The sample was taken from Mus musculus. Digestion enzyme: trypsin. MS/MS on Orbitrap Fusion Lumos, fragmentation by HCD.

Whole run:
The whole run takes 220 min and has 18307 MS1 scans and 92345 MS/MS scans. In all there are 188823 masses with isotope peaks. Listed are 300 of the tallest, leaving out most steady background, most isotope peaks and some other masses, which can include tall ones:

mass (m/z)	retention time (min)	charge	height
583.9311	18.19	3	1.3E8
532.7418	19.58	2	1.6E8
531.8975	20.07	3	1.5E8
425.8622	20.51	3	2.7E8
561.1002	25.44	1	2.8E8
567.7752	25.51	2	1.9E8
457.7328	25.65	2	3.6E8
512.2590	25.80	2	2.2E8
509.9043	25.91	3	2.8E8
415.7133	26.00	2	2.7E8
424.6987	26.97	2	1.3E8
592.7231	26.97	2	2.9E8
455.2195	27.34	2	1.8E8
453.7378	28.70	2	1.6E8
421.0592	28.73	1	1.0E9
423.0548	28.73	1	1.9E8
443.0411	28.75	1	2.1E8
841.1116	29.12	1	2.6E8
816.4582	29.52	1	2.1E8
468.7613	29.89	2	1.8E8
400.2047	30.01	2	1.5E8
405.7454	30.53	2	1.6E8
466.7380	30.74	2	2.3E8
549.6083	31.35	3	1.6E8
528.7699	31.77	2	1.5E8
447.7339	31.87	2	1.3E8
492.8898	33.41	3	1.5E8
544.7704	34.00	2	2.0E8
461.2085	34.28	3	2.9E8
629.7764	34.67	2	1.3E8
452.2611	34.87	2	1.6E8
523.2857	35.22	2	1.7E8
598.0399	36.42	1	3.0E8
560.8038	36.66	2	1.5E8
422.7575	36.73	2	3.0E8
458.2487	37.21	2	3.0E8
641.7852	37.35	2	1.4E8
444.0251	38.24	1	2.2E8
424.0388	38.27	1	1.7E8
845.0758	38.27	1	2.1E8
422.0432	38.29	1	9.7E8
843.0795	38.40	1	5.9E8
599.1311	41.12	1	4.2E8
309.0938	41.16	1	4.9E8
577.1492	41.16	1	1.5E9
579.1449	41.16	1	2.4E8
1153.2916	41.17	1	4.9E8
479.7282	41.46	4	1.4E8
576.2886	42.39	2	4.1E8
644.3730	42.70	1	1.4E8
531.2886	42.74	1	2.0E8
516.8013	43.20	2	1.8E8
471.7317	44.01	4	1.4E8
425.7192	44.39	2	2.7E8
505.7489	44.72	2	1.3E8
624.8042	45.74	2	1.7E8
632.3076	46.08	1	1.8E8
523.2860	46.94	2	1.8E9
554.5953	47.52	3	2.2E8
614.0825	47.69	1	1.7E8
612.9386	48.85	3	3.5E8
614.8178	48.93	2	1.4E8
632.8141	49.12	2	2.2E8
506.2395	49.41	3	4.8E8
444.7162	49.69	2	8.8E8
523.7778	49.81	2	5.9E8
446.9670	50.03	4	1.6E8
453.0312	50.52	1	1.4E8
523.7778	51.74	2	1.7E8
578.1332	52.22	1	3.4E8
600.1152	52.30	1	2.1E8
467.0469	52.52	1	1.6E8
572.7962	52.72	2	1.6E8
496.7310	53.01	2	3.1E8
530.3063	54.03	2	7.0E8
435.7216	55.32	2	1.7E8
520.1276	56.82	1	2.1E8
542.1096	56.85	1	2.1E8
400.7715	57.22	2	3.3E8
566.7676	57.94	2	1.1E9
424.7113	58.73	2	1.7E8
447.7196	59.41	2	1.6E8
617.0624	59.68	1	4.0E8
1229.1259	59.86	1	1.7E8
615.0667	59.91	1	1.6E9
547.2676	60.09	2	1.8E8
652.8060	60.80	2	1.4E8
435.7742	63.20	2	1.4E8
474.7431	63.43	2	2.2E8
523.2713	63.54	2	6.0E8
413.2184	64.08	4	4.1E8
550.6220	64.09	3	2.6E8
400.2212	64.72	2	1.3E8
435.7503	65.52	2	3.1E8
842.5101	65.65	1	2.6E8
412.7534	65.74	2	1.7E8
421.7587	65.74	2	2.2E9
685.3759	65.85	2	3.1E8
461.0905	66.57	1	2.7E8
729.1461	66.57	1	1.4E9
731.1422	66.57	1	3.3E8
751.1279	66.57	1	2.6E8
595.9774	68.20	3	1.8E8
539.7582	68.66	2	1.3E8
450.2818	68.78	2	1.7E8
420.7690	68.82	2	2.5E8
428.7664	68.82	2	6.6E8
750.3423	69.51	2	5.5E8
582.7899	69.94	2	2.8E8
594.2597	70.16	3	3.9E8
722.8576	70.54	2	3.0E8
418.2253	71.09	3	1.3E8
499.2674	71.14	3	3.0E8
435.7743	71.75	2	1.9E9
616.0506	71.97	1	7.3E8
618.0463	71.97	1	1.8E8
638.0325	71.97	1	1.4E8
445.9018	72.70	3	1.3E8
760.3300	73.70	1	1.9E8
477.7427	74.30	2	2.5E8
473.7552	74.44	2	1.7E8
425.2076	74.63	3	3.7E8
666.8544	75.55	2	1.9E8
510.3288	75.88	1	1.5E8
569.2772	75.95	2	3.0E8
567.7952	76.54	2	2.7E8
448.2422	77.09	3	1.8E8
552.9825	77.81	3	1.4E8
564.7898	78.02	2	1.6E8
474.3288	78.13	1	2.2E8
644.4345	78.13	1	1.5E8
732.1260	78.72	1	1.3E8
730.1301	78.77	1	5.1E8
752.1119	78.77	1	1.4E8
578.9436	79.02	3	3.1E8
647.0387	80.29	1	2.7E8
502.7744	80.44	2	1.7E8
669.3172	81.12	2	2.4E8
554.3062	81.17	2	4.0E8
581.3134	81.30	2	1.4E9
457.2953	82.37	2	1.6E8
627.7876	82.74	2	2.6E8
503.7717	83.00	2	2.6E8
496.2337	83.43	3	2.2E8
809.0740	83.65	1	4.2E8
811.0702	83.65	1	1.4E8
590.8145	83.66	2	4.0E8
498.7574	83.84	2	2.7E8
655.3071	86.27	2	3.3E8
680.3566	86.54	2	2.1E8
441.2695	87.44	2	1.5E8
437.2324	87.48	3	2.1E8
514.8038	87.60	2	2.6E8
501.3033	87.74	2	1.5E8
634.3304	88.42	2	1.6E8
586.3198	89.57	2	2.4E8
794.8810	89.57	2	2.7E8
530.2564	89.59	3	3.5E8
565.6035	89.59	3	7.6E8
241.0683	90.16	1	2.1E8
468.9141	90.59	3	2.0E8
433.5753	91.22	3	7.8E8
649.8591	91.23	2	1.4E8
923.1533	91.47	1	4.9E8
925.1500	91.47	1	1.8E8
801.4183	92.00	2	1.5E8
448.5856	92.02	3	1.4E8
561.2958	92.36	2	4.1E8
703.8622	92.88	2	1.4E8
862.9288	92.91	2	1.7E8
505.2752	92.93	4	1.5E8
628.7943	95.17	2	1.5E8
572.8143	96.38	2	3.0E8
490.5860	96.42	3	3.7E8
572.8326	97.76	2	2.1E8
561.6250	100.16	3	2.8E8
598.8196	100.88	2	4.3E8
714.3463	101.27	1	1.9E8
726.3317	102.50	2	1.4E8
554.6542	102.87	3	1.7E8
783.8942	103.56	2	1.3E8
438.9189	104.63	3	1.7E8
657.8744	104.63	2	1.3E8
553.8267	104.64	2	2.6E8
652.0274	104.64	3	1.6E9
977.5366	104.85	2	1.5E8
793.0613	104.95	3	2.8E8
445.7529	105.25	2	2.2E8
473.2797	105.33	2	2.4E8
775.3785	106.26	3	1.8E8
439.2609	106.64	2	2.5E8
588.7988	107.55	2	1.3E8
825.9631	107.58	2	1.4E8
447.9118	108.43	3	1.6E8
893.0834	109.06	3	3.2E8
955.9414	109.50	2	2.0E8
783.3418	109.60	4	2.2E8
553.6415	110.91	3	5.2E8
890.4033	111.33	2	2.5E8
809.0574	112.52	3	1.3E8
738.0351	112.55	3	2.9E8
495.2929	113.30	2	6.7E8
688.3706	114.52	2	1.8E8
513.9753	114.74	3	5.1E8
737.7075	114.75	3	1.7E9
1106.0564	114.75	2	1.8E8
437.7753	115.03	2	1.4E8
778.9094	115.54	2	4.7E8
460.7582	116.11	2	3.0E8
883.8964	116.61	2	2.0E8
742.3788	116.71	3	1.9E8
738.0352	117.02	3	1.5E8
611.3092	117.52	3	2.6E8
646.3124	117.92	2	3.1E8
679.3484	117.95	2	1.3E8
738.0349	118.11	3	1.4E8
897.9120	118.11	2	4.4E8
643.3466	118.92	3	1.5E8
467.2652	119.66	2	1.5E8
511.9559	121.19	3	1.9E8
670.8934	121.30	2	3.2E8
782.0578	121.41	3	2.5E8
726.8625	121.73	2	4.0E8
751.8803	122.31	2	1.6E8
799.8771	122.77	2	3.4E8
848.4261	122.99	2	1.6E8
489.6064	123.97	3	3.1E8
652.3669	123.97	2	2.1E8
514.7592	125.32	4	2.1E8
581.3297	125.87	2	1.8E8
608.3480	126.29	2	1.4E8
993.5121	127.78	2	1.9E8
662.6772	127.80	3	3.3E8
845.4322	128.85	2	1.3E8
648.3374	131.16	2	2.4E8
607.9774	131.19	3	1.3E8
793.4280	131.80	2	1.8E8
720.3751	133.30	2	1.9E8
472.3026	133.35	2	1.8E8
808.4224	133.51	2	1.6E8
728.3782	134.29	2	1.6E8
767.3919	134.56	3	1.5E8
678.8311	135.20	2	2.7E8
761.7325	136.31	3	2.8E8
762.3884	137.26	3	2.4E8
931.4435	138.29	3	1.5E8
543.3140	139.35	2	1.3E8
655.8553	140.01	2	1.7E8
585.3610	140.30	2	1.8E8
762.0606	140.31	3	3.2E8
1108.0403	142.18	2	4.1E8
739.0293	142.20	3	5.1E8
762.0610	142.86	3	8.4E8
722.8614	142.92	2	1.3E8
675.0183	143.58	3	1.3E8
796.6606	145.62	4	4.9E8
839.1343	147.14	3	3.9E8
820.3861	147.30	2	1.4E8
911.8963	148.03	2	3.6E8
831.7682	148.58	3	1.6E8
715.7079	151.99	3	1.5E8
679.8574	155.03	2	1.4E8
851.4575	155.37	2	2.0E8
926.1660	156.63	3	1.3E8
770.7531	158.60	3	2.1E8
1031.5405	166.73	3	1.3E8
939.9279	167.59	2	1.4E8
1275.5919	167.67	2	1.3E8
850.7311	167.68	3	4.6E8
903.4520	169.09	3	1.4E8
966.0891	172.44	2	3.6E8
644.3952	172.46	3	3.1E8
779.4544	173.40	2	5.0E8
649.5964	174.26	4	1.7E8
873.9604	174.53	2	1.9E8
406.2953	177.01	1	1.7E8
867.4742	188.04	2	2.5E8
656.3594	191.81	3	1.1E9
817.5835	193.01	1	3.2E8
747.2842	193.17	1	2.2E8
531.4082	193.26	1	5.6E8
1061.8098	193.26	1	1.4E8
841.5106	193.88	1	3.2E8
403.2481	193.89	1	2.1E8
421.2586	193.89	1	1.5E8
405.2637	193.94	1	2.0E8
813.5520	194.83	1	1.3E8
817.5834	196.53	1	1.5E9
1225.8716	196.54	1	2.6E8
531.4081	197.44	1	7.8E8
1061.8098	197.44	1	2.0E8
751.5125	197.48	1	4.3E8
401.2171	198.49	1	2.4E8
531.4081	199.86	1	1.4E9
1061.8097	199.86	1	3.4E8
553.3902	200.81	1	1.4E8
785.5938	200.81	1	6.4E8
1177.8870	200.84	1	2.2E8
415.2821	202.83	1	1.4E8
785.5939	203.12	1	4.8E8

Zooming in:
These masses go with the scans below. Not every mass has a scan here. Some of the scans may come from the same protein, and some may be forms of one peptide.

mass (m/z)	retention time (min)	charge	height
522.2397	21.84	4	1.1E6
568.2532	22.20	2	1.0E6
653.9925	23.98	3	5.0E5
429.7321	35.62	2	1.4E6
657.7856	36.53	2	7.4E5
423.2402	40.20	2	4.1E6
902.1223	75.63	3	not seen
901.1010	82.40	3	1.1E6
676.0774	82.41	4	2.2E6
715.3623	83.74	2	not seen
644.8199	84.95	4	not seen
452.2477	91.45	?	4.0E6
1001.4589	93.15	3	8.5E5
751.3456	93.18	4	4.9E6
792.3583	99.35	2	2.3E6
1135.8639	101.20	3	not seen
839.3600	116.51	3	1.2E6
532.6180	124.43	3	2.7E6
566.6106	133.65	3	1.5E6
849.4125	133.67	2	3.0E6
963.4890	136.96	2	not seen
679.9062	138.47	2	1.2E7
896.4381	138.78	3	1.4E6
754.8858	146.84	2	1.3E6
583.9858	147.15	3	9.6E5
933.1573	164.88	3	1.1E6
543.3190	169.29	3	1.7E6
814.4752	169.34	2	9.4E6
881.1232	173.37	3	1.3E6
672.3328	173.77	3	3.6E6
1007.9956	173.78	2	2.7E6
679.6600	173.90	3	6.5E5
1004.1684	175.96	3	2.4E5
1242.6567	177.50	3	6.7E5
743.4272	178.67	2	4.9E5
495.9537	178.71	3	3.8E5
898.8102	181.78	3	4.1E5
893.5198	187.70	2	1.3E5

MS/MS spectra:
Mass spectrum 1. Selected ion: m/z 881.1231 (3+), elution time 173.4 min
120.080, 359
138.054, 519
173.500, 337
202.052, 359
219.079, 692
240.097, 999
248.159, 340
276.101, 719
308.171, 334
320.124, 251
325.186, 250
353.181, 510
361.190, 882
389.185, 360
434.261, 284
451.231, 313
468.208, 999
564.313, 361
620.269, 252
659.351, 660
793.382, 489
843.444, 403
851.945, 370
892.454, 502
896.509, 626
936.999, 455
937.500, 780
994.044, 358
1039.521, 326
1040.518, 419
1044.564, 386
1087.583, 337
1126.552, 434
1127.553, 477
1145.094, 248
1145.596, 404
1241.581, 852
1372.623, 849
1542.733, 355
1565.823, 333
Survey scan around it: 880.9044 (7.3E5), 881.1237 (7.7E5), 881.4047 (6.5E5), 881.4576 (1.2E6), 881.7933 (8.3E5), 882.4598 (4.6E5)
Leading candidate: [-17.0265]-QQLDSTIGIHPVC[+57.0215]AEIFTTLSVTK
ID confidence: 90%
Protein: Thioredoxin reductase 1, cytoplasmic (Txnrd1, Q9JMH6)
Assigned peaks: 120.080 = imm(F), 240.097 = b2, 248.159 = y2, 308.171 = GIH internal, 325.186 = a3, 353.181 = b3, 434.261 = y4, 468.208 = b4, 851.945 = y15 2+, 896.509 = y8, 936.999 = y17 2+, 937.500 = y17 2+ M+1, 1087.583 = y20 2+, 1145.094 = y21 2+, 1145.596 = y21 2+ M+1, 1565.823 = y14

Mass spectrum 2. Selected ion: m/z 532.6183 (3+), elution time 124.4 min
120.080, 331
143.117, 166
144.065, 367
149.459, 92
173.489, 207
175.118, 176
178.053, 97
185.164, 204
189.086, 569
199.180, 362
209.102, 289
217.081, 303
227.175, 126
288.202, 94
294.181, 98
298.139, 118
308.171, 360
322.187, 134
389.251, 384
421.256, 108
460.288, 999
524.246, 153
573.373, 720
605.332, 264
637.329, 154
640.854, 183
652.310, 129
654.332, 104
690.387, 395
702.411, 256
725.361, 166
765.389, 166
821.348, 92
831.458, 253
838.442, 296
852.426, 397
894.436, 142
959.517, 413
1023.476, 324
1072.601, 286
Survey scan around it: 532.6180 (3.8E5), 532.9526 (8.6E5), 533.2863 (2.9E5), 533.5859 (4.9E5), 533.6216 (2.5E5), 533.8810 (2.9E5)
Leading candidate: DTVAHIQEELATLR
ID confidence: 99%
Protein: SUN domain-containing protein 2 (Sun2, Q8BJS4)
Assigned peaks: 175.118 = y1, 189.086 = a2, 209.102 = AH internal, 217.081 = b2, 288.202 = y2, 298.139 = b3-H2O, 308.171 = VAH internal, 322.187 = AHI internal, 389.251 = y3, 421.256 = VAHI internal, 460.288 = y4, 524.246 = b5, 573.373 = y5, 605.332 = y10 2+, 637.329 = b6, 640.854 = y11 2+, 690.387 = y12 2+, 702.411 = y6, 765.389 = b7, 831.458 = y7, 894.436 = b8, 959.517 = y8, 1023.476 = b9, 1072.601 = y9

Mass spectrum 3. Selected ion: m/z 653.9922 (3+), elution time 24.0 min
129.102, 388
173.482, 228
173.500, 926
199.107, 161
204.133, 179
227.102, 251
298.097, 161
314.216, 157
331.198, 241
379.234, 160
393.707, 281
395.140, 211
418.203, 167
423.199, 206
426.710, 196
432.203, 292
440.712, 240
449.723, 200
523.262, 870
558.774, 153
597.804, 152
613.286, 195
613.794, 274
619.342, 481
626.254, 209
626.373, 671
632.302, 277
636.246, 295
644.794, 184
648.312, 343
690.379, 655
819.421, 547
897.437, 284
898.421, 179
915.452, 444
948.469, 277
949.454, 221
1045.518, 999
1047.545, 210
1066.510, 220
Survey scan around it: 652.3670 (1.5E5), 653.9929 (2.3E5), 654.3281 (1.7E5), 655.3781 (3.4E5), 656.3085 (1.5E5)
Leading candidate: ESKKENQAPEEAGTSGLGK
ID confidence: 90%
Protein: PCNA-associated factor (Pclaf, Q9CQX4)
Assigned peaks: 129.102 = y1-H2O, 199.107 = PE-CO internal, 204.133 = y2, 227.102 = PE internal, 523.262 = y11 2+, 619.342 = y7, 648.312 = precursor-NH3 3+, 690.379 = y8, 819.421 = y9, 897.437 = b8-H2O, 898.421 = b8-NH3, 915.452 = b8, 948.469 = y10, 1045.518 = y11

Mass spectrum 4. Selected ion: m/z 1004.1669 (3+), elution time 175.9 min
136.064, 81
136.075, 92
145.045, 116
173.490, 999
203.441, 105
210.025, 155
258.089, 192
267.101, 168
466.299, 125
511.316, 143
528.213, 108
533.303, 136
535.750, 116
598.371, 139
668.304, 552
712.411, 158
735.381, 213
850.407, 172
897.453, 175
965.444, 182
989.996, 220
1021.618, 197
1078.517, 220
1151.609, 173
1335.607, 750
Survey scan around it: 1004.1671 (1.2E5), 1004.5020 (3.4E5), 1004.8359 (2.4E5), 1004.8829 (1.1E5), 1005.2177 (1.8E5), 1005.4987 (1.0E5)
Leading candidate: LGTLVTTYVDAINSGAVPC[+57.0215]LDDAMTSVAR
ID confidence: 60%
Protein: Guanylate-binding protein 9 (Gbp9, Q8BTS3), if the peptide is right
Assigned peaks: 136.075 = imm(Y), 258.089 = PC[+57.0215] internal, 466.299 = b5-H2O, 533.303 = y5, 668.304 = y12 2+, 735.381 = y7, 850.407 = y8, 1078.517 = y10, 1335.607 = y12

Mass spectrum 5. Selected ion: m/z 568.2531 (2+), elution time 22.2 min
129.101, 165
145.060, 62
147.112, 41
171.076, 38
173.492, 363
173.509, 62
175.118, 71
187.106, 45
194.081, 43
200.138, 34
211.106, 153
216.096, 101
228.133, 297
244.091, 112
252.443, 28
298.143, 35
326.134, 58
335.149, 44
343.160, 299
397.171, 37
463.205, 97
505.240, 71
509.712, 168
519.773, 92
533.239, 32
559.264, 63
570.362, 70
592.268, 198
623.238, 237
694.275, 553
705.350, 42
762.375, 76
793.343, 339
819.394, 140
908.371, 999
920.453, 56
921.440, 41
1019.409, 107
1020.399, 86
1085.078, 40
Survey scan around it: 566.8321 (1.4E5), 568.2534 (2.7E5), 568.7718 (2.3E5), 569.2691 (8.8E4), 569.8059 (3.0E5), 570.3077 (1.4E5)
Leading candidate: VQDVAC[+57.0215]QC[+57.0215]R
ID confidence: 99%
Protein: Stabilin-1 (Stab1, Q8R4Y4)
Assigned peaks: 175.118 = y1, 200.138 = a2, 211.106 = b2-NH3, 216.096 = QD-CO internal, 228.133 = b2, 244.091 = QD internal, 326.134 = b3-NH3, 335.149 = y2, 343.160 = b3, 397.171 = y6 2+, 463.205 = y3, 509.712 = y8-H2O 2+, 623.238 = y4, 694.275 = y5, 793.343 = y6, 908.371 = y7, 1019.409 = y8-NH3

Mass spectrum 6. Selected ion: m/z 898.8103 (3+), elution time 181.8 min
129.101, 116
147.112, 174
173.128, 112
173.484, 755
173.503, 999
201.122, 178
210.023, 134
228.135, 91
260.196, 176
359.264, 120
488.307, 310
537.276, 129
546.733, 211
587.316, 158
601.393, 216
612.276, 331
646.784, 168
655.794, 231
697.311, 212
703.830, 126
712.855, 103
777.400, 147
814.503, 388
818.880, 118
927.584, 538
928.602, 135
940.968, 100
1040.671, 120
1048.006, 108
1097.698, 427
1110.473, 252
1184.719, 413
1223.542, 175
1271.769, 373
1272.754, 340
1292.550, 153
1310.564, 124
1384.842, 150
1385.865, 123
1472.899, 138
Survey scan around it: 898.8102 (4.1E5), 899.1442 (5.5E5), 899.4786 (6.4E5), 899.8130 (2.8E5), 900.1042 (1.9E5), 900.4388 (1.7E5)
Leading candidate: GASIAHC[+57.0215]PNSN[+0.9840]LSLSSGLLNVLEVLK
ID confidence: 50%
Other candidates: GASIAHC[+57.0215]PN[+0.9840]SNLSLSSGLLNVLEVLK 45%
Positional isomers that this scan does not fully resolve.
Protein: Guanine deaminase (Gda, Q9R111)
Assigned peaks (best match): 129.101 = y1-H2O, 147.112 = y1, 173.128 = SI-CO internal, 201.122 = SI internal, 228.135 = LN internal, 260.196 = y2, 359.264 = y3, 488.307 = y4, 537.276 = b6, 546.733 = b11-H2O 2+, 601.393 = y5, 612.276 = b12 2+, 646.784 = b13-H2O 2+, 655.794 = b13 2+, 697.311 = b7, 703.830 = b14-NH3 2+, 814.503 = y7, 818.880 = b17-H2O 2+, 927.584 = y8, 940.968 = b19 2+, 1040.671 = y9, 1097.698 = y10, 1110.473 = b11, 1184.719 = y11, 1223.542 = b12, 1271.769 = y12, 1292.550 = b13-H2O, 1310.564 = b13, 1384.842 = y13

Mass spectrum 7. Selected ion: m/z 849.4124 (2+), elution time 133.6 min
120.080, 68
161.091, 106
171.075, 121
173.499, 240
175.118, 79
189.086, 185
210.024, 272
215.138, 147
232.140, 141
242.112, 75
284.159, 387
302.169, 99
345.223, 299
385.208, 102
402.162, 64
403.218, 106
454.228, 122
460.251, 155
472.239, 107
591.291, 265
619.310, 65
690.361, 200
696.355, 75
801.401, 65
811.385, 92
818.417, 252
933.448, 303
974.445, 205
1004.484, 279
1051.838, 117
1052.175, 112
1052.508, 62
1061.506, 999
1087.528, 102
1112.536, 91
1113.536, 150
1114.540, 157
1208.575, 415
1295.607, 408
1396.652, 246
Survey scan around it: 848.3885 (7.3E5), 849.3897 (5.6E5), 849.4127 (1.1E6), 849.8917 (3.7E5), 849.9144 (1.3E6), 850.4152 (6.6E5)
Leading candidate: STLTSFGADQVMDLGR
ID confidence: 99%
Protein: Solute carrier family 15 member 3 (Slc15a3, Q8BPX9)
Assigned peaks: 120.080 = imm(F), 161.091 = a2, 171.075 = b2-H2O, 175.118 = y1, 189.086 = b2, 215.138 = TL internal, 232.140 = y2, 284.159 = b3-H2O, 302.169 = b3, 345.223 = y3, 385.208 = b4-H2O, 403.218 = b4, 460.251 = y4, 472.239 = b5-H2O, 591.291 = y5, 619.310 = b6-H2O, 690.361 = y6, 801.401 = y7-NH3, 818.417 = y7, 933.448 = y8, 1004.484 = y9, 1061.506 = y10, 1208.575 = y11, 1295.607 = y12, 1396.652 = y13
Likely interfering peptide: TTGFGM[+15.9949]IYDSLDYAK (2+, m/z 849.39): 696.355 = y6, 811.385 = y7, 974.445 = y8, 1087.528 = y9

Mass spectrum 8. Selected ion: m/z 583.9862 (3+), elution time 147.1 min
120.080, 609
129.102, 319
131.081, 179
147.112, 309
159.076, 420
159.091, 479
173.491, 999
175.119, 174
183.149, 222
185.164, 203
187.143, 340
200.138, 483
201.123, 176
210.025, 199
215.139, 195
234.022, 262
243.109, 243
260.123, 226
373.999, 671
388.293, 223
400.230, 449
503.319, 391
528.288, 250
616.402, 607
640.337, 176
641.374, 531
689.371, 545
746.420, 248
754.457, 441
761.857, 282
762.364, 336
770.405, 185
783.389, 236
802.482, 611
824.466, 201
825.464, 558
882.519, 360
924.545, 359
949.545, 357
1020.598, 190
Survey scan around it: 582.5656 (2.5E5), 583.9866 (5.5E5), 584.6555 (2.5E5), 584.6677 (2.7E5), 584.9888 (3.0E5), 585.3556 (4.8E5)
Leading candidate: TGTLVEEAFWIDKIK
ID confidence: 99%
Protein: Apoptotic chromatin condensation inducer in the nucleus (Acin1, Q9JIX8)
Assigned peaks: 120.080 = imm(F), 129.102 = y1-H2O, 131.081 = a2, 147.112 = y1, 159.076 = b2, 159.091 = imm(W), 260.123 = b3, 388.293 = y3, 503.319 = y4, 616.402 = y5, 689.371 = y11 2+, 783.389 = b8-H2O, 802.482 = y6, 949.545 = y7, 1020.598 = y8

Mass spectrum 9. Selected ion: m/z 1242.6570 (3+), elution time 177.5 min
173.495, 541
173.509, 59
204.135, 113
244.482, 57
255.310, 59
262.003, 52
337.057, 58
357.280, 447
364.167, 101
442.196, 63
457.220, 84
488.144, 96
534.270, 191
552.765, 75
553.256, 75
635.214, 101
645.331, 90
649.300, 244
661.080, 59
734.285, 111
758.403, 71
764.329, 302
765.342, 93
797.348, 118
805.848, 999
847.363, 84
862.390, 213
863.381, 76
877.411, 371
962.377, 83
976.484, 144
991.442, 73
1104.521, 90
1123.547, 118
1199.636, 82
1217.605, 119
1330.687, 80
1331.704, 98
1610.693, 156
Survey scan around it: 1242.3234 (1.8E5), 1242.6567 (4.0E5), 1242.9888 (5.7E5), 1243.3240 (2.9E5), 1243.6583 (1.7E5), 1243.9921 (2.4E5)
Leading candidate: no peptide assigned

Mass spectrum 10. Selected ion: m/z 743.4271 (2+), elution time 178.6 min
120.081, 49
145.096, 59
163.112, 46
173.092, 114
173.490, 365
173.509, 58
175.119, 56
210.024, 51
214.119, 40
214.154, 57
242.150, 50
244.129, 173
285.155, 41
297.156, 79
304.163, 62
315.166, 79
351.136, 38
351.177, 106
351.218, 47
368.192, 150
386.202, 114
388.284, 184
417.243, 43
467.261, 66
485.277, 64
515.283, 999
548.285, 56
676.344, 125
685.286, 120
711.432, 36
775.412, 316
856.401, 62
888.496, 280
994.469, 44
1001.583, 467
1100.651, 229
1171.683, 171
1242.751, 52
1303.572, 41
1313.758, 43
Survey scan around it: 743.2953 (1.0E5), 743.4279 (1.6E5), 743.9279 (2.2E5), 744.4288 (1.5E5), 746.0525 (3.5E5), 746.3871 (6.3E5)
Leading candidate: TAAAAVLLVQMLER
ID confidence: 99%
Protein: Solute carrier family 15 member 3 (Slc15a3, Q8BPX9)
Assigned peaks: 145.096 = a2, 173.092 = b2, 175.119 = y1, 214.119 = AAA internal, 242.150 = AAV internal, 244.129 = b3, 285.155 = AAAA internal, 297.156 = b4-H2O, 304.163 = y2, 315.166 = b4, 368.192 = b5-H2O, 386.202 = b5, 417.243 = y3, 467.261 = b6-H2O, 548.285 = y4, 676.344 = y5, 711.432 = b8, 775.412 = y6, 888.496 = y7, 1001.583 = y8, 1100.651 = y9, 1171.683 = y10, 1313.758 = y12

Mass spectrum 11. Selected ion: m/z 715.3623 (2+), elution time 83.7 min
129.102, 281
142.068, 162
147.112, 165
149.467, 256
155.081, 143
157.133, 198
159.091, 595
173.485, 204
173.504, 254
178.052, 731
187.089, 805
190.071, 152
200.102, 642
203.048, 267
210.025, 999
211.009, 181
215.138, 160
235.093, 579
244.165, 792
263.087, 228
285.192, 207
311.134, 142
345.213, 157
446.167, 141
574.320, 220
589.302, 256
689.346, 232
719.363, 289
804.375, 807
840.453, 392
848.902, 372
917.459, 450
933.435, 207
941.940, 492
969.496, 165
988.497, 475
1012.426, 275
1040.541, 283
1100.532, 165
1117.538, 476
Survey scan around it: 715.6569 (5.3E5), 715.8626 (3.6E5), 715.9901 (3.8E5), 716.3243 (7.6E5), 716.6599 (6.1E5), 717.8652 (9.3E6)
Leading candidate: GAAIEALN[+0.9840]DGELQK
ID confidence: 99%
Protein: Hsc70-interacting protein (St13, Q99L47)
Assigned peaks: 129.102 = y1-H2O, 147.112 = y1, 200.102 = b3, 574.320 = y5, 689.346 = y6, 804.375 = y7, 917.459 = y8, 988.497 = y9, 1117.538 = y10

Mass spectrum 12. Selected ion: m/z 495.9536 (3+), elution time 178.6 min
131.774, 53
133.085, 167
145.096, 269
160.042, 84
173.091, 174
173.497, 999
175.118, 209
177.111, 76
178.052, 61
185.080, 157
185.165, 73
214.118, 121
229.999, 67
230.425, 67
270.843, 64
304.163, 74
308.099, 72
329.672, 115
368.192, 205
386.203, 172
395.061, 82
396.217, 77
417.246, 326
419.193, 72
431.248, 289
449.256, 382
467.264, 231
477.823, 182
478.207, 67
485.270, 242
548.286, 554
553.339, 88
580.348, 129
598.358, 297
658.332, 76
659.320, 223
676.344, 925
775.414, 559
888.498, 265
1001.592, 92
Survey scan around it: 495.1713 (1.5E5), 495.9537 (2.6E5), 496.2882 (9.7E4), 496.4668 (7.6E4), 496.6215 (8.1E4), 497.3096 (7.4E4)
Same neutral mass as scan 10, in a different charge state and at about the same time. Recurring here: that scan's y1, y2, y3, y4, y5, y6, y7 and y8.
Leading candidate: TAAAAVLLVQMLER
ID confidence: 99%
Protein: Solute carrier family 15 member 3 (Slc15a3, Q8BPX9)
Assigned peaks: 145.096 = a2, 173.091 = b2, 175.118 = y1, 214.118 = AAA internal, 304.163 = y2, 329.672 = y5-H2O 2+, 368.192 = b5-H2O, 386.203 = b5, 417.246 = y3, 467.264 = b6-H2O, 485.270 = b6, 548.286 = y4, 580.348 = b7-H2O, 598.358 = b7, 658.332 = y5-H2O, 659.320 = y5-NH3, 676.344 = y5, 775.414 = y6, 888.498 = y7, 1001.592 = y8

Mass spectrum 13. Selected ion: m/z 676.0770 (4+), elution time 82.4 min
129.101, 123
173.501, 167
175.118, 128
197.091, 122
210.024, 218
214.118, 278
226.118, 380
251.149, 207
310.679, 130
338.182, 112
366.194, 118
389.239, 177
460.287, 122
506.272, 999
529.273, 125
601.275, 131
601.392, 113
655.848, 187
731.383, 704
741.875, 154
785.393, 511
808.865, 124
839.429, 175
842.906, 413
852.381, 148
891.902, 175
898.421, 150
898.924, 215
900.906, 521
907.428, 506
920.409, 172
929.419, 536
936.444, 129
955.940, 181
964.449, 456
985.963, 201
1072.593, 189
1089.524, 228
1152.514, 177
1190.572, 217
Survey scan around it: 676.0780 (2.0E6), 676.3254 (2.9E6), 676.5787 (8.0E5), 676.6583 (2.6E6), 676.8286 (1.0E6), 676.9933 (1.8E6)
Leading candidate: HLSPAPQLGPSSDSHTSYYSESVVR
ID confidence: 99%
Protein: SUN domain-containing protein 2 (Sun2, Q8BJS4)
Assigned peaks: 175.118 = y1, 226.118 = PQ internal, 251.149 = b2, 338.182 = b3, 366.194 = b7 2+, 460.287 = y4, 506.272 = b5, 731.383 = b7, 808.865 = y14 2+, 839.429 = y7, 852.381 = y15 2+, 891.902 = y16-H2O 2+, 900.906 = y16 2+, 920.409 = y17-H2O 2+, 929.419 = y17 2+, 985.963 = y18 2+, 1089.524 = y9, 1190.572 = y10

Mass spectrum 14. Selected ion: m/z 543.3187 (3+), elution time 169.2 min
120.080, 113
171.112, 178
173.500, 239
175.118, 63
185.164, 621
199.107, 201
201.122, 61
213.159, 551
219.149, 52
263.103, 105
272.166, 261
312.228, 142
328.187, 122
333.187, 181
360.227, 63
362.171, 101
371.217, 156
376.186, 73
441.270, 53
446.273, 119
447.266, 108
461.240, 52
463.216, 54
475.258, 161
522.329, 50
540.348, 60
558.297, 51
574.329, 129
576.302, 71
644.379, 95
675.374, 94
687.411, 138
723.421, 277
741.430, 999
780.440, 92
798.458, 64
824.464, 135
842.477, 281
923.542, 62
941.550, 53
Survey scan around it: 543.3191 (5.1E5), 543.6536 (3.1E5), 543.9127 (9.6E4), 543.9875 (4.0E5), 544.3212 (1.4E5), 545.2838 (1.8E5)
Leading candidate: VLVLDFVTPTPLGTR
ID confidence: 99%
Protein: Thioredoxin reductase 1, cytoplasmic (Txnrd1, Q9JMH6)
Assigned peaks: 120.080 = imm(F), 171.112 = LG internal, 175.118 = y1, 185.164 = a2, 199.107 = TP internal, 201.122 = VT internal, 213.159 = b2, 263.103 = DF internal, 272.166 = y5 2+, 312.228 = b3, 328.187 = VLD internal, 333.187 = y3, 362.171 = DFV internal, 371.217 = y7 2+, 376.186 = LDF internal, 441.270 = LVLD internal, 446.273 = y4, 463.216 = DFVT internal, 475.258 = VLDF internal, 522.329 = b5-H2O, 540.348 = b5, 644.379 = y6, 687.411 = b6, 723.421 = y7-H2O, 741.430 = y7, 824.464 = y8-H2O, 842.477 = y8, 923.542 = y9-H2O, 941.550 = y9

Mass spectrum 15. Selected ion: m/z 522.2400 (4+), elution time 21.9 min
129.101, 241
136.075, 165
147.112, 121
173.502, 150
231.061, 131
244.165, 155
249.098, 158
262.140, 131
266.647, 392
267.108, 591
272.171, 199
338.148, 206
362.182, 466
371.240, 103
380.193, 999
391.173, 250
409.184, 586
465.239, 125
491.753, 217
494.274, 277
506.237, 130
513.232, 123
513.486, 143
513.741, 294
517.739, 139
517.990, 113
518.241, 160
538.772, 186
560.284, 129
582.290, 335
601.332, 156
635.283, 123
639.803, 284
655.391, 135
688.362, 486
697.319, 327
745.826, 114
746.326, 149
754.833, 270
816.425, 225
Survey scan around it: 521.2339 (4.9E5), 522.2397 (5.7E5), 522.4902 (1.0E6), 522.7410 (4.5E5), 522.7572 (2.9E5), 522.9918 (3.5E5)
Leading candidate: HELPTDDDSYEEHKKDK
ID confidence: 99%
Protein: E3 ubiquitin-protein ligase RNF181 (Rnf181, Q9CY62)
Assigned peaks: 129.101 = y1-H2O, 136.075 = imm(Y), 147.112 = y1, 231.061 = DD internal, 249.098 = b2-H2O, 262.140 = y2, 267.108 = b2, 362.182 = b3-H2O, 380.193 = b3, 517.739 = precursor-H2O 4+, 517.990 = precursor-NH3 4+, 518.241 = precursor-NH3 4+ M+1, 538.772 = y8 2+, 560.284 = b5-H2O, 582.290 = y9 2+, 639.803 = y10 2+, 655.391 = y5, 697.319 = y11 2+, 745.826 = y12-H2O 2+, 746.326 = y12-NH3 2+, 754.833 = y12 2+

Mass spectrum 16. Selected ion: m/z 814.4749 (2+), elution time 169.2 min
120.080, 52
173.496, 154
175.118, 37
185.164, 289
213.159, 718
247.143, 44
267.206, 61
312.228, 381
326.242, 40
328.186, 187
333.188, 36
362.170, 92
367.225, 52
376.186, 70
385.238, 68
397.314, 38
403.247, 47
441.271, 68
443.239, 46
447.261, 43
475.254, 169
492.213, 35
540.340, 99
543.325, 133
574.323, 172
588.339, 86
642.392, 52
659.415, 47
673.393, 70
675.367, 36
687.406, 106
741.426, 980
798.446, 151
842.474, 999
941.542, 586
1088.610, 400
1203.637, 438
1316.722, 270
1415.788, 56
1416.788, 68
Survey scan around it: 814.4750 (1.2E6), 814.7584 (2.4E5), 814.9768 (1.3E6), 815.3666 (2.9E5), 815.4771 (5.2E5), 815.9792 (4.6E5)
The same neutral mass as scan 14, in a different charge state and at about the same time. Recurring here: that scan's b3, b5, b6, y1, y3, y7, y8 and y9.
Leading candidate: VLVLDFVTPTPLGTR
ID confidence: 99%
Protein: Thioredoxin reductase 1, cytoplasmic (Txnrd1, Q9JMH6)
Assigned peaks: 120.080 = imm(F), 175.118 = y1, 185.164 = a2, 213.159 = b2, 247.143 = FV internal, 312.228 = b3, 326.242 = LVL internal, 328.186 = VLD internal, 333.188 = y3, 362.170 = DFV internal, 376.186 = LDF internal, 441.271 = LVLD internal, 475.254 = VLDF internal, 540.340 = b5, 543.325 = y5, 659.415 = a6, 687.406 = b6, 741.426 = y7, 842.474 = y8, 941.542 = y9, 1088.610 = y10, 1203.637 = y11, 1316.722 = y12, 1415.788 = y13, 1416.788 = y13 M+1

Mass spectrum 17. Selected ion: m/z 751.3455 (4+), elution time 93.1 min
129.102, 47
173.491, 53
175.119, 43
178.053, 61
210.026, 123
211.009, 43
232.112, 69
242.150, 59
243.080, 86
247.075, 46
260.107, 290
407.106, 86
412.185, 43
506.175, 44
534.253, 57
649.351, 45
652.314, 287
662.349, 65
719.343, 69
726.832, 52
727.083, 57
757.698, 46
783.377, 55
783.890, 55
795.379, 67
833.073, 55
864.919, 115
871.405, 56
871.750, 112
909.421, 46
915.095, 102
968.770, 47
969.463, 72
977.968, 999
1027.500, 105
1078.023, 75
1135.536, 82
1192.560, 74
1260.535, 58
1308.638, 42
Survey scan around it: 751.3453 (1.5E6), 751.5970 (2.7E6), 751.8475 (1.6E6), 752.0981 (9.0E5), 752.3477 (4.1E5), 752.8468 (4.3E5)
Leading candidate: VC[+57.0215]MDLNDTVPEYKETTEESVKETER
ID confidence: 99%
Protein: Guanine deaminase (Gda, Q9R111)
Assigned peaks: 175.119 = y1, 232.112 = a2, 247.075 = MD internal, 260.107 = b2, 407.106 = C[+57.0215]MD internal, 506.175 = b4, 534.253 = y4, 652.314 = y16 3+, 662.349 = y5, 719.343 = y12 2+, 795.379 = y20 3+, 833.073 = y21 3+, 864.919 = y14 2+, 871.405 = y22 3+, 915.095 = y23 3+, 969.463 = y16-NH3 2+, 977.968 = y16 2+, 1027.500 = y17 2+, 1078.023 = y18 2+, 1135.536 = y19 2+, 1192.560 = y20 2+, 1308.638 = y11

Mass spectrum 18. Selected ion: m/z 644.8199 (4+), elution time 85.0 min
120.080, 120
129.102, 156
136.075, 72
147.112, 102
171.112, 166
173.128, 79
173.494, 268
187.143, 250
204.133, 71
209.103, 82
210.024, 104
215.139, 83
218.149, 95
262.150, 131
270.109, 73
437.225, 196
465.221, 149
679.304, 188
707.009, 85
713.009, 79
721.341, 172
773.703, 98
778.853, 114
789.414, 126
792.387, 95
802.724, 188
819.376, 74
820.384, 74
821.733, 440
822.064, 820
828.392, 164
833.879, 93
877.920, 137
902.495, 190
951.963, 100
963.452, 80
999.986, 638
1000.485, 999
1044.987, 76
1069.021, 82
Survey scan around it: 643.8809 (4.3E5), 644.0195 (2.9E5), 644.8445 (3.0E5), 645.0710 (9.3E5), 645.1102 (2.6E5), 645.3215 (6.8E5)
Leading candidate: LGAQAHPFVVDC[+57.0215]SQREEIYSAAK
ID confidence: 90%
Protein: Estradiol 17-beta-dehydrogenase 11 (Hsd17b11, Q9EQ06)
Assigned peaks: 120.080 = imm(F), 129.102 = y1-H2O, 136.075 = imm(Y), 147.112 = y1, 171.112 = b2, 218.149 = y2, 721.341 = y12 2+, 778.853 = y13 2+, 802.724 = y21 3+, 819.376 = y14-H2O 2+, 821.733 = y22 3+, 822.064 = y22 3+ M+1, 828.392 = y14 2+, 877.920 = y15 2+, 999.986 = y17 2+, 1000.485 = y17 2+ M+1

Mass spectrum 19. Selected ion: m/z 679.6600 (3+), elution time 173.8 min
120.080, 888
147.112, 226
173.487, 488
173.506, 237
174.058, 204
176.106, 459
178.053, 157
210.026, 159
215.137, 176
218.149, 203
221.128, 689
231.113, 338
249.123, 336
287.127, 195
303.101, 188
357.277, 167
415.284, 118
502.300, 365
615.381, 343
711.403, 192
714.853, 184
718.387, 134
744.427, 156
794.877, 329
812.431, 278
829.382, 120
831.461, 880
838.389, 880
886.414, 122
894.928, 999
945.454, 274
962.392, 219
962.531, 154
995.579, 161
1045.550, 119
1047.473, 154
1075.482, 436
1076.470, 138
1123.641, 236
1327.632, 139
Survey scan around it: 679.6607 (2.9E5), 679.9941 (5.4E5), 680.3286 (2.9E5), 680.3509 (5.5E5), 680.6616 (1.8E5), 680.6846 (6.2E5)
Leading candidate: FTLSC[+57.0215]TETLMSELGNIAK, carrying a sodium ion in place of a proton (+21.982 Da) at an undetermined site
ID confidence: 90%
Protein: Guanine deaminase (Gda, Q9R111)
Assigned peaks: 120.080 = imm(F), 147.112 = y1, 215.137 = TL internal, 218.149 = y2, 221.128 = a2, 231.113 = b2-H2O, 249.123 = b2, 502.300 = y5, 615.381 = y6, 714.853 = y13 2+, 744.427 = y7, 794.877 = y14 2+, 829.382 = y15-H2O 2+, 831.461 = y8, 838.389 = y15 2+, 886.414 = y16-NH3 2+, 894.928 = y16 2+, 945.454 = y17 2+, 962.392 = b8, 1075.482 = b9, 1327.632 = y12

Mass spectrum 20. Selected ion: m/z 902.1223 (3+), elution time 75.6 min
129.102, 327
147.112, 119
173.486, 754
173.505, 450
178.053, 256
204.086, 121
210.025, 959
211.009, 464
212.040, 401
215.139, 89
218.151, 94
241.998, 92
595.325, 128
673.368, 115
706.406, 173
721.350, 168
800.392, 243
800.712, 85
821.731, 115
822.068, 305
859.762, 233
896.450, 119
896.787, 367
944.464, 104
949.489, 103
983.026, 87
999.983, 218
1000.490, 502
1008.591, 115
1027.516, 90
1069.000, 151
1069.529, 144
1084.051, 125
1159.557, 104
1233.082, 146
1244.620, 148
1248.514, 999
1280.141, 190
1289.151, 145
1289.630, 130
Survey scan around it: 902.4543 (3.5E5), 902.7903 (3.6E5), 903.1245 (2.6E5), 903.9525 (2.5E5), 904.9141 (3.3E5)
Compared with scan 18, the neutral mass is about 128.09 Da heavier. The peaks in common include that scan's y1, y2, y12 2+, y17 2+ and y22 3+.
Leading candidate: KLGAQAHPFVVDC[+57.0215]SQREEIYSAAK
ID confidence: 60%
Protein: Estradiol 17-beta-dehydrogenase 11 (Hsd17b11, Q9EQ06), if the peptide is right
Assigned peaks: 129.102 = y1-H2O, 147.112 = y1, 218.151 = y2, 706.406 = b7, 721.350 = y12 2+, 821.731 = y22 3+, 822.068 = y22 3+ M+1, 896.450 = precursor-NH3 3+, 896.787 = precursor-NH3 3+ M+1, 999.983 = y17 2+, 1000.490 = y17 2+ M+1, 1159.557 = y20-NH3 2+, 1280.141 = y23-NH3 2+

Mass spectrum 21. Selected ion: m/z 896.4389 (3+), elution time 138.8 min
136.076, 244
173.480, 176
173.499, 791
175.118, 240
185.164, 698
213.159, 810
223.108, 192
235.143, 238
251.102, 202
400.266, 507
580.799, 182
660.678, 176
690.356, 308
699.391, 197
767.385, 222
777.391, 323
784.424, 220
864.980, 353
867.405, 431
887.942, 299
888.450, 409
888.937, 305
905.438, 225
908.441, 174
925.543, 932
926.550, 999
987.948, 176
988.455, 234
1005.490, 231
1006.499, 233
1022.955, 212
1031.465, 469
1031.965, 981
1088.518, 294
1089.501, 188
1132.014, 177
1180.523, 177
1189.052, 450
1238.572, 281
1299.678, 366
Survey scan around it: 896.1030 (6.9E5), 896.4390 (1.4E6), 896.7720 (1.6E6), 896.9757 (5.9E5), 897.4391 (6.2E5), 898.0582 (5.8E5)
Leading candidate: unknown

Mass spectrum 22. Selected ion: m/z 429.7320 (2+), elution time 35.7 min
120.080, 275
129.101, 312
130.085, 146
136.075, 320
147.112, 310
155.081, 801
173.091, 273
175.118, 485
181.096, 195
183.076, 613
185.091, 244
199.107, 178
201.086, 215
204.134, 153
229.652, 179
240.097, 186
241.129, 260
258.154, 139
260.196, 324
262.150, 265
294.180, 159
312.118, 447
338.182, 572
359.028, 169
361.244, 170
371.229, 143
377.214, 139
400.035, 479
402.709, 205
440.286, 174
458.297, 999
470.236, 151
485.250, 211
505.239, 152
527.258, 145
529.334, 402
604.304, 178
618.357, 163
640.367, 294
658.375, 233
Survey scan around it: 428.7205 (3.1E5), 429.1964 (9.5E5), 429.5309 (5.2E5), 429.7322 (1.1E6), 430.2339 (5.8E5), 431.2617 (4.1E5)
Leading candidate: EAEAPTLK
ID confidence: 99%
Protein: Apoptotic chromatin condensation inducer in the nucleus (Acin1, Q9JIX8)
Assigned peaks: 129.101 = y1-H2O, 130.085 = y1-NH3, 147.112 = y1, 173.091 = a2, 181.096 = PT-H2O internal, 183.076 = b2-H2O, 199.107 = PT internal, 201.086 = b2, 229.652 = y4 2+, 260.196 = y2, 312.118 = b3-H2O, 361.244 = y3, 440.286 = y4-H2O, 458.297 = y4, 529.334 = y5, 640.367 = y6-H2O, 658.375 = y6

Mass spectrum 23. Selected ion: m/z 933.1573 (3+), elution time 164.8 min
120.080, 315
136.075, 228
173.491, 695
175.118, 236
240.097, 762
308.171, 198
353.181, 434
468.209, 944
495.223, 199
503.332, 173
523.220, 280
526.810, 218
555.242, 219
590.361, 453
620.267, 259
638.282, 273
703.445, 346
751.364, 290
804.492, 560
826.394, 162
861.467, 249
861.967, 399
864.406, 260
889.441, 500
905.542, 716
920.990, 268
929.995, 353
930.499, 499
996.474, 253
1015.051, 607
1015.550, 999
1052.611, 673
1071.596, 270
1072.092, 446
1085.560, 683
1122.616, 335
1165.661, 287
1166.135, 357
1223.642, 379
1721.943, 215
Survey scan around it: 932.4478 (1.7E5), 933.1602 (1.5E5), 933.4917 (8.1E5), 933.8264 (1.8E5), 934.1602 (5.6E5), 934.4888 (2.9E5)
Against scan 1, this peptide measures about 156.10 Da heavier. Recurring here: scan 1's b2, b3 and b4. Moved by the same mass, divided by the ion's charge: that scan's y4 to 590.361 (y5 here), y8 to 1052.611 (y9 here), y14 to 1721.943 (y15 here), y15 2+ to 929.995 (y16 2+ here), y17 2+ to 1015.051 (y18 2+ here).
Leading candidate: [-17.0265]-QQLDSTIGIHPVC[+57.0215]AEIFTTLSVTKR
ID confidence: 99%
Protein: Thioredoxin reductase 1, cytoplasmic (Txnrd1, Q9JMH6)
Assigned peaks: 120.080 = imm(F), 175.118 = y1, 240.097 = b2, 308.171 = GIH internal, 353.181 = b3, 468.209 = b4, 503.332 = y4, 526.810 = y9 2+, 555.242 = b5, 590.361 = y5, 638.282 = b6-H2O, 703.445 = y6, 751.364 = b7-H2O, 804.492 = y7, 826.394 = b8, 861.467 = y15 2+, 861.967 = y15 2+ M+1, 905.542 = y8, 920.990 = y16-H2O 2+, 929.995 = y16 2+, 930.499 = y16 2+ M+1, 1015.051 = y18 2+, 1015.550 = y18 2+ M+1, 1052.611 = y9, 1071.596 = y19 2+, 1072.092 = y19 2+ M+1, 1721.943 = y15

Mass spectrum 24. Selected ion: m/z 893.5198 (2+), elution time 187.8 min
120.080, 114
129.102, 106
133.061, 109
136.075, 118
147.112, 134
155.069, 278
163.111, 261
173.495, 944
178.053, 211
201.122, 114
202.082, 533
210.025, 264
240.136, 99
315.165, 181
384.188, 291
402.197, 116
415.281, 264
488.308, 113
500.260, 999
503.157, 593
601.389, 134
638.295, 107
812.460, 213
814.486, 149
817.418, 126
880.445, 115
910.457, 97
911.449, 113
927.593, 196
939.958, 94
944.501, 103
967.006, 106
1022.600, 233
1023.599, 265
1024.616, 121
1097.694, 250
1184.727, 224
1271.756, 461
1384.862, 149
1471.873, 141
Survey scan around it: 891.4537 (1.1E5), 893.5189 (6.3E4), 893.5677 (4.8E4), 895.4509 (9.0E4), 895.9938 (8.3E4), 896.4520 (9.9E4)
Leading candidate: SNLSLSSGLLNVLEVLK
ID confidence: 99%
Protein: Guanine deaminase (Gda, Q9R111)
Assigned peaks: 129.102 = y1-H2O, 147.112 = y1, 202.082 = b2, 315.165 = b3, 384.188 = b4-H2O, 402.197 = b4, 488.308 = y4, 601.389 = y5, 927.593 = y8, 1097.694 = y10, 1184.727 = y11, 1271.756 = y12, 1471.873 = y14

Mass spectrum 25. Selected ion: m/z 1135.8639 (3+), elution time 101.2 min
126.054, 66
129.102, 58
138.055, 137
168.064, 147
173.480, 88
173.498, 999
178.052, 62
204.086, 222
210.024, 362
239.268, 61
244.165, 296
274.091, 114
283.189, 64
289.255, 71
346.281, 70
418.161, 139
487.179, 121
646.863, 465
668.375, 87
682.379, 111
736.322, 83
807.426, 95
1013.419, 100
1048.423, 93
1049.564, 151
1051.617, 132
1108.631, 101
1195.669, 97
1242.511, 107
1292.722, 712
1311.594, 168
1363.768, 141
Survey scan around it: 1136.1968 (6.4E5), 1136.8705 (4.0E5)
Leading candidate: DSNTSYTETKDPSC[+57.0215]GQEAAAPSGPQLQVLEPK
ID confidence: 90%
Protein: Apoptotic chromatin condensation inducer in the nucleus (Acin1, Q9JIX8)
Assigned peaks: 129.102 = y1-H2O, 244.165 = y2, 418.161 = b4, 487.179 = b5-H2O, 646.863 = y12 2+, 682.379 = y13 2+, 1013.419 = b19-NH3 2+, 1048.423 = b20-H2O 2+, 1051.617 = y9, 1108.631 = y10, 1195.669 = y11, 1242.511 = b11, 1292.722 = y12, 1363.768 = y13

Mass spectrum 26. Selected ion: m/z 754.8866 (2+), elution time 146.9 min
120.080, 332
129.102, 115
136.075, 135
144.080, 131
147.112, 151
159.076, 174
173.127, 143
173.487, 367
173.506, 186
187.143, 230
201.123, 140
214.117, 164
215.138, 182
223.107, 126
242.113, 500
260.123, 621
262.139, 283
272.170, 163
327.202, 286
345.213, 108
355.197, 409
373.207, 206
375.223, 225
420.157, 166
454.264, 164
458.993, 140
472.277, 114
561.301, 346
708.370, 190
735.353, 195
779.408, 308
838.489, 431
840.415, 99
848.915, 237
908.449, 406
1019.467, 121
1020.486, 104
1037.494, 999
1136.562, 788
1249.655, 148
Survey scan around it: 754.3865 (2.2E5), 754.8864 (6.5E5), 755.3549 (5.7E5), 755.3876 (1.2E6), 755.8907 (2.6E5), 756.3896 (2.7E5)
Relative to scan 8, this peptide measures about 241.18 Da lighter. Recurring here: that scan's b2, b3 and y1. Moved by the same mass: that scan's y4 to 262.139 (y2 here), y5 to 375.223 (y3 here), y6 to 561.301 (y4 here), y7 to 708.370 (y5 here), y8 to 779.408 (y6 here).
Leading candidate: TGTLVEEAFWIDK
ID confidence: 99%
Protein: Apoptotic chromatin condensation inducer in the nucleus (Acin1, Q9JIX8)
Assigned peaks: 120.080 = imm(F), 129.102 = y1-H2O, 147.112 = y1, 159.076 = b2, 187.143 = TL-CO internal, 215.138 = TL internal, 242.113 = b3-H2O, 260.123 = b3, 262.139 = y2, 345.213 = a4, 355.197 = b4-H2O, 373.207 = b4, 375.223 = y3, 454.264 = b5-H2O, 472.277 = b5, 561.301 = y4, 708.370 = y5, 779.408 = y6, 908.449 = y7, 1037.494 = y8, 1136.562 = y9, 1249.655 = y10

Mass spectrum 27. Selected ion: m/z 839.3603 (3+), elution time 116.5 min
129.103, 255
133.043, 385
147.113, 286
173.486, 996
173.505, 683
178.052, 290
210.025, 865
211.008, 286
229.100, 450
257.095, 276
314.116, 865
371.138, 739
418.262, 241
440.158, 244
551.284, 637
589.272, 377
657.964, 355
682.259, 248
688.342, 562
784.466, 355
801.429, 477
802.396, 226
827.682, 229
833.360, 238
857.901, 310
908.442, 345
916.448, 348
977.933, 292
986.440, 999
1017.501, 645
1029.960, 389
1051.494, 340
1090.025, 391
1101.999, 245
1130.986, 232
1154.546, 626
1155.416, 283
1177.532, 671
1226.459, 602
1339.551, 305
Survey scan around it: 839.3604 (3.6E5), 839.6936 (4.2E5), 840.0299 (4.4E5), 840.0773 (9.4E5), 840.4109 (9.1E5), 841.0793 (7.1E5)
Leading candidate: C[+39.9949]LGGSSPC[+57.0215]HTDALC[+57.0215]TDLHFQEK
ID confidence: 75%
Protein: Stabilin-1 (Stab1, Q8R4Y4), if the peptide is right
Assigned peaks: 129.103 = y1-H2O, 133.043 = imm(C(cam)), 147.113 = y1, 229.100 = a2, 257.095 = b2, 314.116 = b3, 371.138 = b4, 440.158 = b5-H2O, 551.284 = y4, 589.272 = y9 2+, 682.259 = PC[+57.0215]HTDA internal, 688.342 = y5, 801.429 = y6, 833.360 = precursor-H2O 3+, 857.901 = y14 2+, 916.448 = y7, 977.933 = y16-NH3 2+, 986.440 = y16 2+, 1017.501 = y8, 1029.960 = y17 2+, 1101.999 = y19 2+, 1155.416 = b11, 1177.532 = y9, 1226.459 = b12, 1339.551 = b13

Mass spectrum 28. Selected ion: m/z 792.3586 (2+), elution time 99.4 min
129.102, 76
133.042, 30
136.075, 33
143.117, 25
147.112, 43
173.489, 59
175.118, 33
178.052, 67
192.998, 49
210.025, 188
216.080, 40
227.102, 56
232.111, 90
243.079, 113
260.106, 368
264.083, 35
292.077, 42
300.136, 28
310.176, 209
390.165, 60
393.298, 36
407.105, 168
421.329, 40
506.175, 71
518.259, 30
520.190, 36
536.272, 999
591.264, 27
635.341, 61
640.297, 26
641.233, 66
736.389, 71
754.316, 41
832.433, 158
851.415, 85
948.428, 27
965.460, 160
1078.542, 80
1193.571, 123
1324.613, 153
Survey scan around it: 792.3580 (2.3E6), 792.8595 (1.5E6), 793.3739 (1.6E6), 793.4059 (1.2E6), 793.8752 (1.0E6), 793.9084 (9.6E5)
Leading candidate: VC[+57.0215]MDLNDTVPEYK
ID confidence: 99%
Protein: Guanine deaminase (Gda, Q9R111)
Assigned peaks: 129.102 = y1-H2O, 133.042 = imm(C(cam)), 136.075 = imm(Y), 147.112 = y1, 227.102 = PE internal, 232.111 = a2, 260.106 = b2, 264.083 = C[+57.0215]M-CO internal, 292.077 = C[+57.0215]M internal, 310.176 = y2, 390.165 = PEY internal, 407.105 = C[+57.0215]MD internal, 506.175 = b4, 518.259 = y4-H2O, 520.190 = C[+57.0215]MDL internal, 536.272 = y4, 635.341 = y5, 736.389 = y6, 851.415 = y7, 948.428 = y8-NH3, 965.460 = y8, 1078.542 = y9, 1193.571 = y10, 1324.613 = y11

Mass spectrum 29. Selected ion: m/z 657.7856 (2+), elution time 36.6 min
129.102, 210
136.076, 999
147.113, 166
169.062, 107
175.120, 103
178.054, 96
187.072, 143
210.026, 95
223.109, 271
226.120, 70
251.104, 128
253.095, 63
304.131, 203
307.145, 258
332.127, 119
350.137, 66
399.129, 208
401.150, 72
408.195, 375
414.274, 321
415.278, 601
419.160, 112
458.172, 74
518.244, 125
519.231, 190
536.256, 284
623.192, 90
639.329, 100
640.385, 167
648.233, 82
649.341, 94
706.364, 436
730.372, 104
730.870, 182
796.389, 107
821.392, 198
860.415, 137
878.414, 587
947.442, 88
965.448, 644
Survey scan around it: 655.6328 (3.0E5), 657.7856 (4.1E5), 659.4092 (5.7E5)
Leading candidate: EGYSGDGIQTC[+57.0215]K
ID confidence: 99%
Protein: Stabilin-1 (Stab1, Q8R4Y4)
Assigned peaks: 129.102 = y1-H2O, 136.076 = imm(Y), 147.113 = y1, 169.062 = b2-H2O, 187.072 = b2, 223.109 = YS-CO internal, 251.104 = YS internal, 307.145 = y2, 332.127 = b3-H2O, 350.137 = b3, 408.195 = y3, 419.160 = b4-H2O, 518.244 = y4-H2O, 519.231 = y4-NH3, 536.256 = y4, 648.233 = b7-H2O, 649.341 = y5, 706.364 = y6, 821.392 = y7, 878.414 = y8, 947.442 = y9-H2O, 965.448 = y9

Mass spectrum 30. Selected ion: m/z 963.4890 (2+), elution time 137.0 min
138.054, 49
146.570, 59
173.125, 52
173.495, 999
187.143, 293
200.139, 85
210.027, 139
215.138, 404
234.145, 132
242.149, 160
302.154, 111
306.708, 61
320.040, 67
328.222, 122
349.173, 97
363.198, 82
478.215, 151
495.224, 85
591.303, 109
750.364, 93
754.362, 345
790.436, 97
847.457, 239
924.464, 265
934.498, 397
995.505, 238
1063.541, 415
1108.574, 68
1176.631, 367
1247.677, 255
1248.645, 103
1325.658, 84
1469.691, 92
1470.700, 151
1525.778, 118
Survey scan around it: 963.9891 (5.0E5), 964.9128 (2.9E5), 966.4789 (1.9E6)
Leading candidate: IGMVDYALESGGASVISTR
ID confidence: 99%
Protein: SUN domain-containing protein 2 (Sun2, Q8BJS4)
Assigned peaks: 302.154 = b3, 363.198 = y3, 750.364 = b7, 754.362 = y15-H2O 2+, 790.436 = y8, 847.457 = y9, 934.498 = y10, 1063.541 = y11, 1176.631 = y12, 1247.677 = y13, 1525.778 = y15
Likely interfering peptide: TLLQGSGC[+57.0215]LAGIYLEDSK (2+, m/z 962.99): 215.138 = b2, 234.145 = y2, 328.222 = b3, 349.173 = y3, 478.215 = y4, 591.303 = y5, 924.464 = y8, 995.505 = y9, 1469.691 = y14

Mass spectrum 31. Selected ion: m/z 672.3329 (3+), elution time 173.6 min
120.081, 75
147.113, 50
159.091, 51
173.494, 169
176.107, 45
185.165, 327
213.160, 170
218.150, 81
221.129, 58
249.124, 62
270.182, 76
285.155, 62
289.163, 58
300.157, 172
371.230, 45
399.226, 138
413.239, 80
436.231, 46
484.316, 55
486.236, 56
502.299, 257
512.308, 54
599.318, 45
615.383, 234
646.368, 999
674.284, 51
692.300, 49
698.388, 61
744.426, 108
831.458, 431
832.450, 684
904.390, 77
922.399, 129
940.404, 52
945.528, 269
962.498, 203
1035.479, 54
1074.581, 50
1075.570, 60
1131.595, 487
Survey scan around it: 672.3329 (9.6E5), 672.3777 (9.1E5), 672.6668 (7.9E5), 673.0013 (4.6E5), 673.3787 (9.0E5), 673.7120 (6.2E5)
Compared with scan 19, this peptide measures about 21.98 Da lighter. The peaks in common include scan 19's b2, y1, y2, y5, y6, y7 and y8. Moved by the same mass: that scan's b8 to 940.404.
Leading candidate: FTLSC[+57.0215]TETLMSELGNIAK
ID confidence: 99%
Protein: Guanine deaminase (Gda, Q9R111)
Assigned peaks: 120.081 = imm(F), 147.113 = y1, 218.150 = y2, 221.129 = a2, 249.124 = b2, 285.155 = LGN internal, 300.157 = ELG internal, 502.299 = y5, 615.383 = y6, 744.426 = y7, 831.458 = y8, 922.399 = b8-H2O, 940.404 = b8, 962.498 = y9, 1035.479 = b9-H2O

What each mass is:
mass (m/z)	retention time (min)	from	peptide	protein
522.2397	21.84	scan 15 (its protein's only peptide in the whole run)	HELPTDDDSYEEHKKDK	Rnf181 (rests on one peptide)
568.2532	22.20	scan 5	VQDVAC[+57.0215]QC[+57.0215]R	Stab1
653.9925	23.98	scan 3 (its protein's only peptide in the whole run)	ESKKENQAPEEAGTSGLGK	Pclaf (rests on one peptide)
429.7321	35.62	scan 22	EAEAPTLK	Acin1
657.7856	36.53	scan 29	EGYSGDGIQTC[+57.0215]K	Stab1
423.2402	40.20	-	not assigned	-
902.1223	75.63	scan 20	KLGAQAHPFVVDC[+57.0215]SQREEIYSAAK (uncertain)	Hsd17b11, if the peptide is right
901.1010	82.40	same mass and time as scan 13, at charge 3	HLSPAPQLGPSSDSHTSYYSESVVR	Sun2
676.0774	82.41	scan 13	HLSPAPQLGPSSDSHTSYYSESVVR	Sun2
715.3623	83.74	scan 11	GAAIEALN[+0.9840]DGELQK	St13
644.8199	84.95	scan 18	LGAQAHPFVVDC[+57.0215]SQREEIYSAAK	Hsd17b11
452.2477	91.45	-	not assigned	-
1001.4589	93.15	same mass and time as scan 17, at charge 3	VC[+57.0215]MDLNDTVPEYKETTEESVKETER	Gda
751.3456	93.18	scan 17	VC[+57.0215]MDLNDTVPEYKETTEESVKETER	Gda
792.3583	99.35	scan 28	VC[+57.0215]MDLNDTVPEYK	Gda
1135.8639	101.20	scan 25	DSNTSYTETKDPSC[+57.0215]GQEAAAPSGPQLQVLEPK	Acin1
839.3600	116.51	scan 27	C[+39.9949]LGGSSPC[+57.0215]HTDALC[+57.0215]TDLHFQEK (uncertain)	Stab1, if the peptide is right
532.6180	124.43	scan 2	DTVAHIQEELATLR	Sun2
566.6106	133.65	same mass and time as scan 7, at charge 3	STLTSFGADQVMDLGR	Slc15a3
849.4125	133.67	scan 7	STLTSFGADQVMDLGR	Slc15a3
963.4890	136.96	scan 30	IGMVDYALESGGASVISTR	Sun2
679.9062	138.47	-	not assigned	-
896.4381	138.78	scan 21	not assigned	-
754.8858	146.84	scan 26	TGTLVEEAFWIDK	Acin1
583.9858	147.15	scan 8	TGTLVEEAFWIDKIK	Acin1
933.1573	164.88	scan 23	[-17.0265]-QQLDSTIGIHPVC[+57.0215]AEIFTTLSVTKR	Txnrd1
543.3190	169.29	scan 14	VLVLDFVTPTPLGTR	Txnrd1
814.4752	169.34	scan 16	VLVLDFVTPTPLGTR	Txnrd1
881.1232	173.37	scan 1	[-17.0265]-QQLDSTIGIHPVC[+57.0215]AEIFTTLSVTK	Txnrd1
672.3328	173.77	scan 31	FTLSC[+57.0215]TETLMSELGNIAK	Gda
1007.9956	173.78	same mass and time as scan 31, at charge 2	FTLSC[+57.0215]TETLMSELGNIAK	Gda
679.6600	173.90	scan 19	FTLSC[+57.0215]TETLMSELGNIAK, carrying a sodium ion in place of a proton (+21.982 Da) at an undetermined site	Gda
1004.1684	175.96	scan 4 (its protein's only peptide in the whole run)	LGTLVTTYVDAINSGAVPC[+57.0215]LDDAMTSVAR (uncertain)	Gbp9, if the peptide is right (rests on one peptide)
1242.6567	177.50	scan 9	not assigned	-
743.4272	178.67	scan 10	TAAAAVLLVQMLER	Slc15a3
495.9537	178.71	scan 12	TAAAAVLLVQMLER	Slc15a3
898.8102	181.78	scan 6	GASIAHC[+57.0215]PNSN[+0.9840]LSLSSGLLNVLEVLK (site uncertain)	Gda
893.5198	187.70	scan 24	SNLSLSSGLLNVLEVLK	Gda

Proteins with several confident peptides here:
- Scans 1, 14, 16 and 23: 3 peptides of Thioredoxin reductase 1, cytoplasmic (Txnrd1, Q9JMH6). These scans cover residues 152-166 and 577-601 of its 613 residues.
- Scans 2, 13 and 30: 3 peptides of SUN domain-containing protein 2 (Sun2, Q8BJS4). These scans cover residues 53-77, 364-377 and 558-576 of its 731 residues.
- Scans 5 and 29: 2 peptides of Stabilin-1 (Stab1, Q8R4Y4). These scans cover residues 1529-1540 and 2302-2310 of its 2571 residues. Scan 27 may belong here too.
- Scans 6, 17, 19, 24, 28 and 31: 5 peptides of Guanine deaminase (Gda, Q9R111). These scans cover residues 169-193, 214-231 and 295-320 of its 454 residues.
- Scans 7, 10 and 12: 2 peptides of Solute carrier family 15 member 3 (Slc15a3, Q8BPX9). These scans cover residues 33-46 and 177-192 of its 578 residues.
- Scans 8, 22, 25 and 26: 4 peptides of Apoptotic chromatin condensation inducer in the nucleus (Acin1, Q9JIX8). These scans cover residues 297-304, 663-694 and 1034-1048 of its 1338 residues.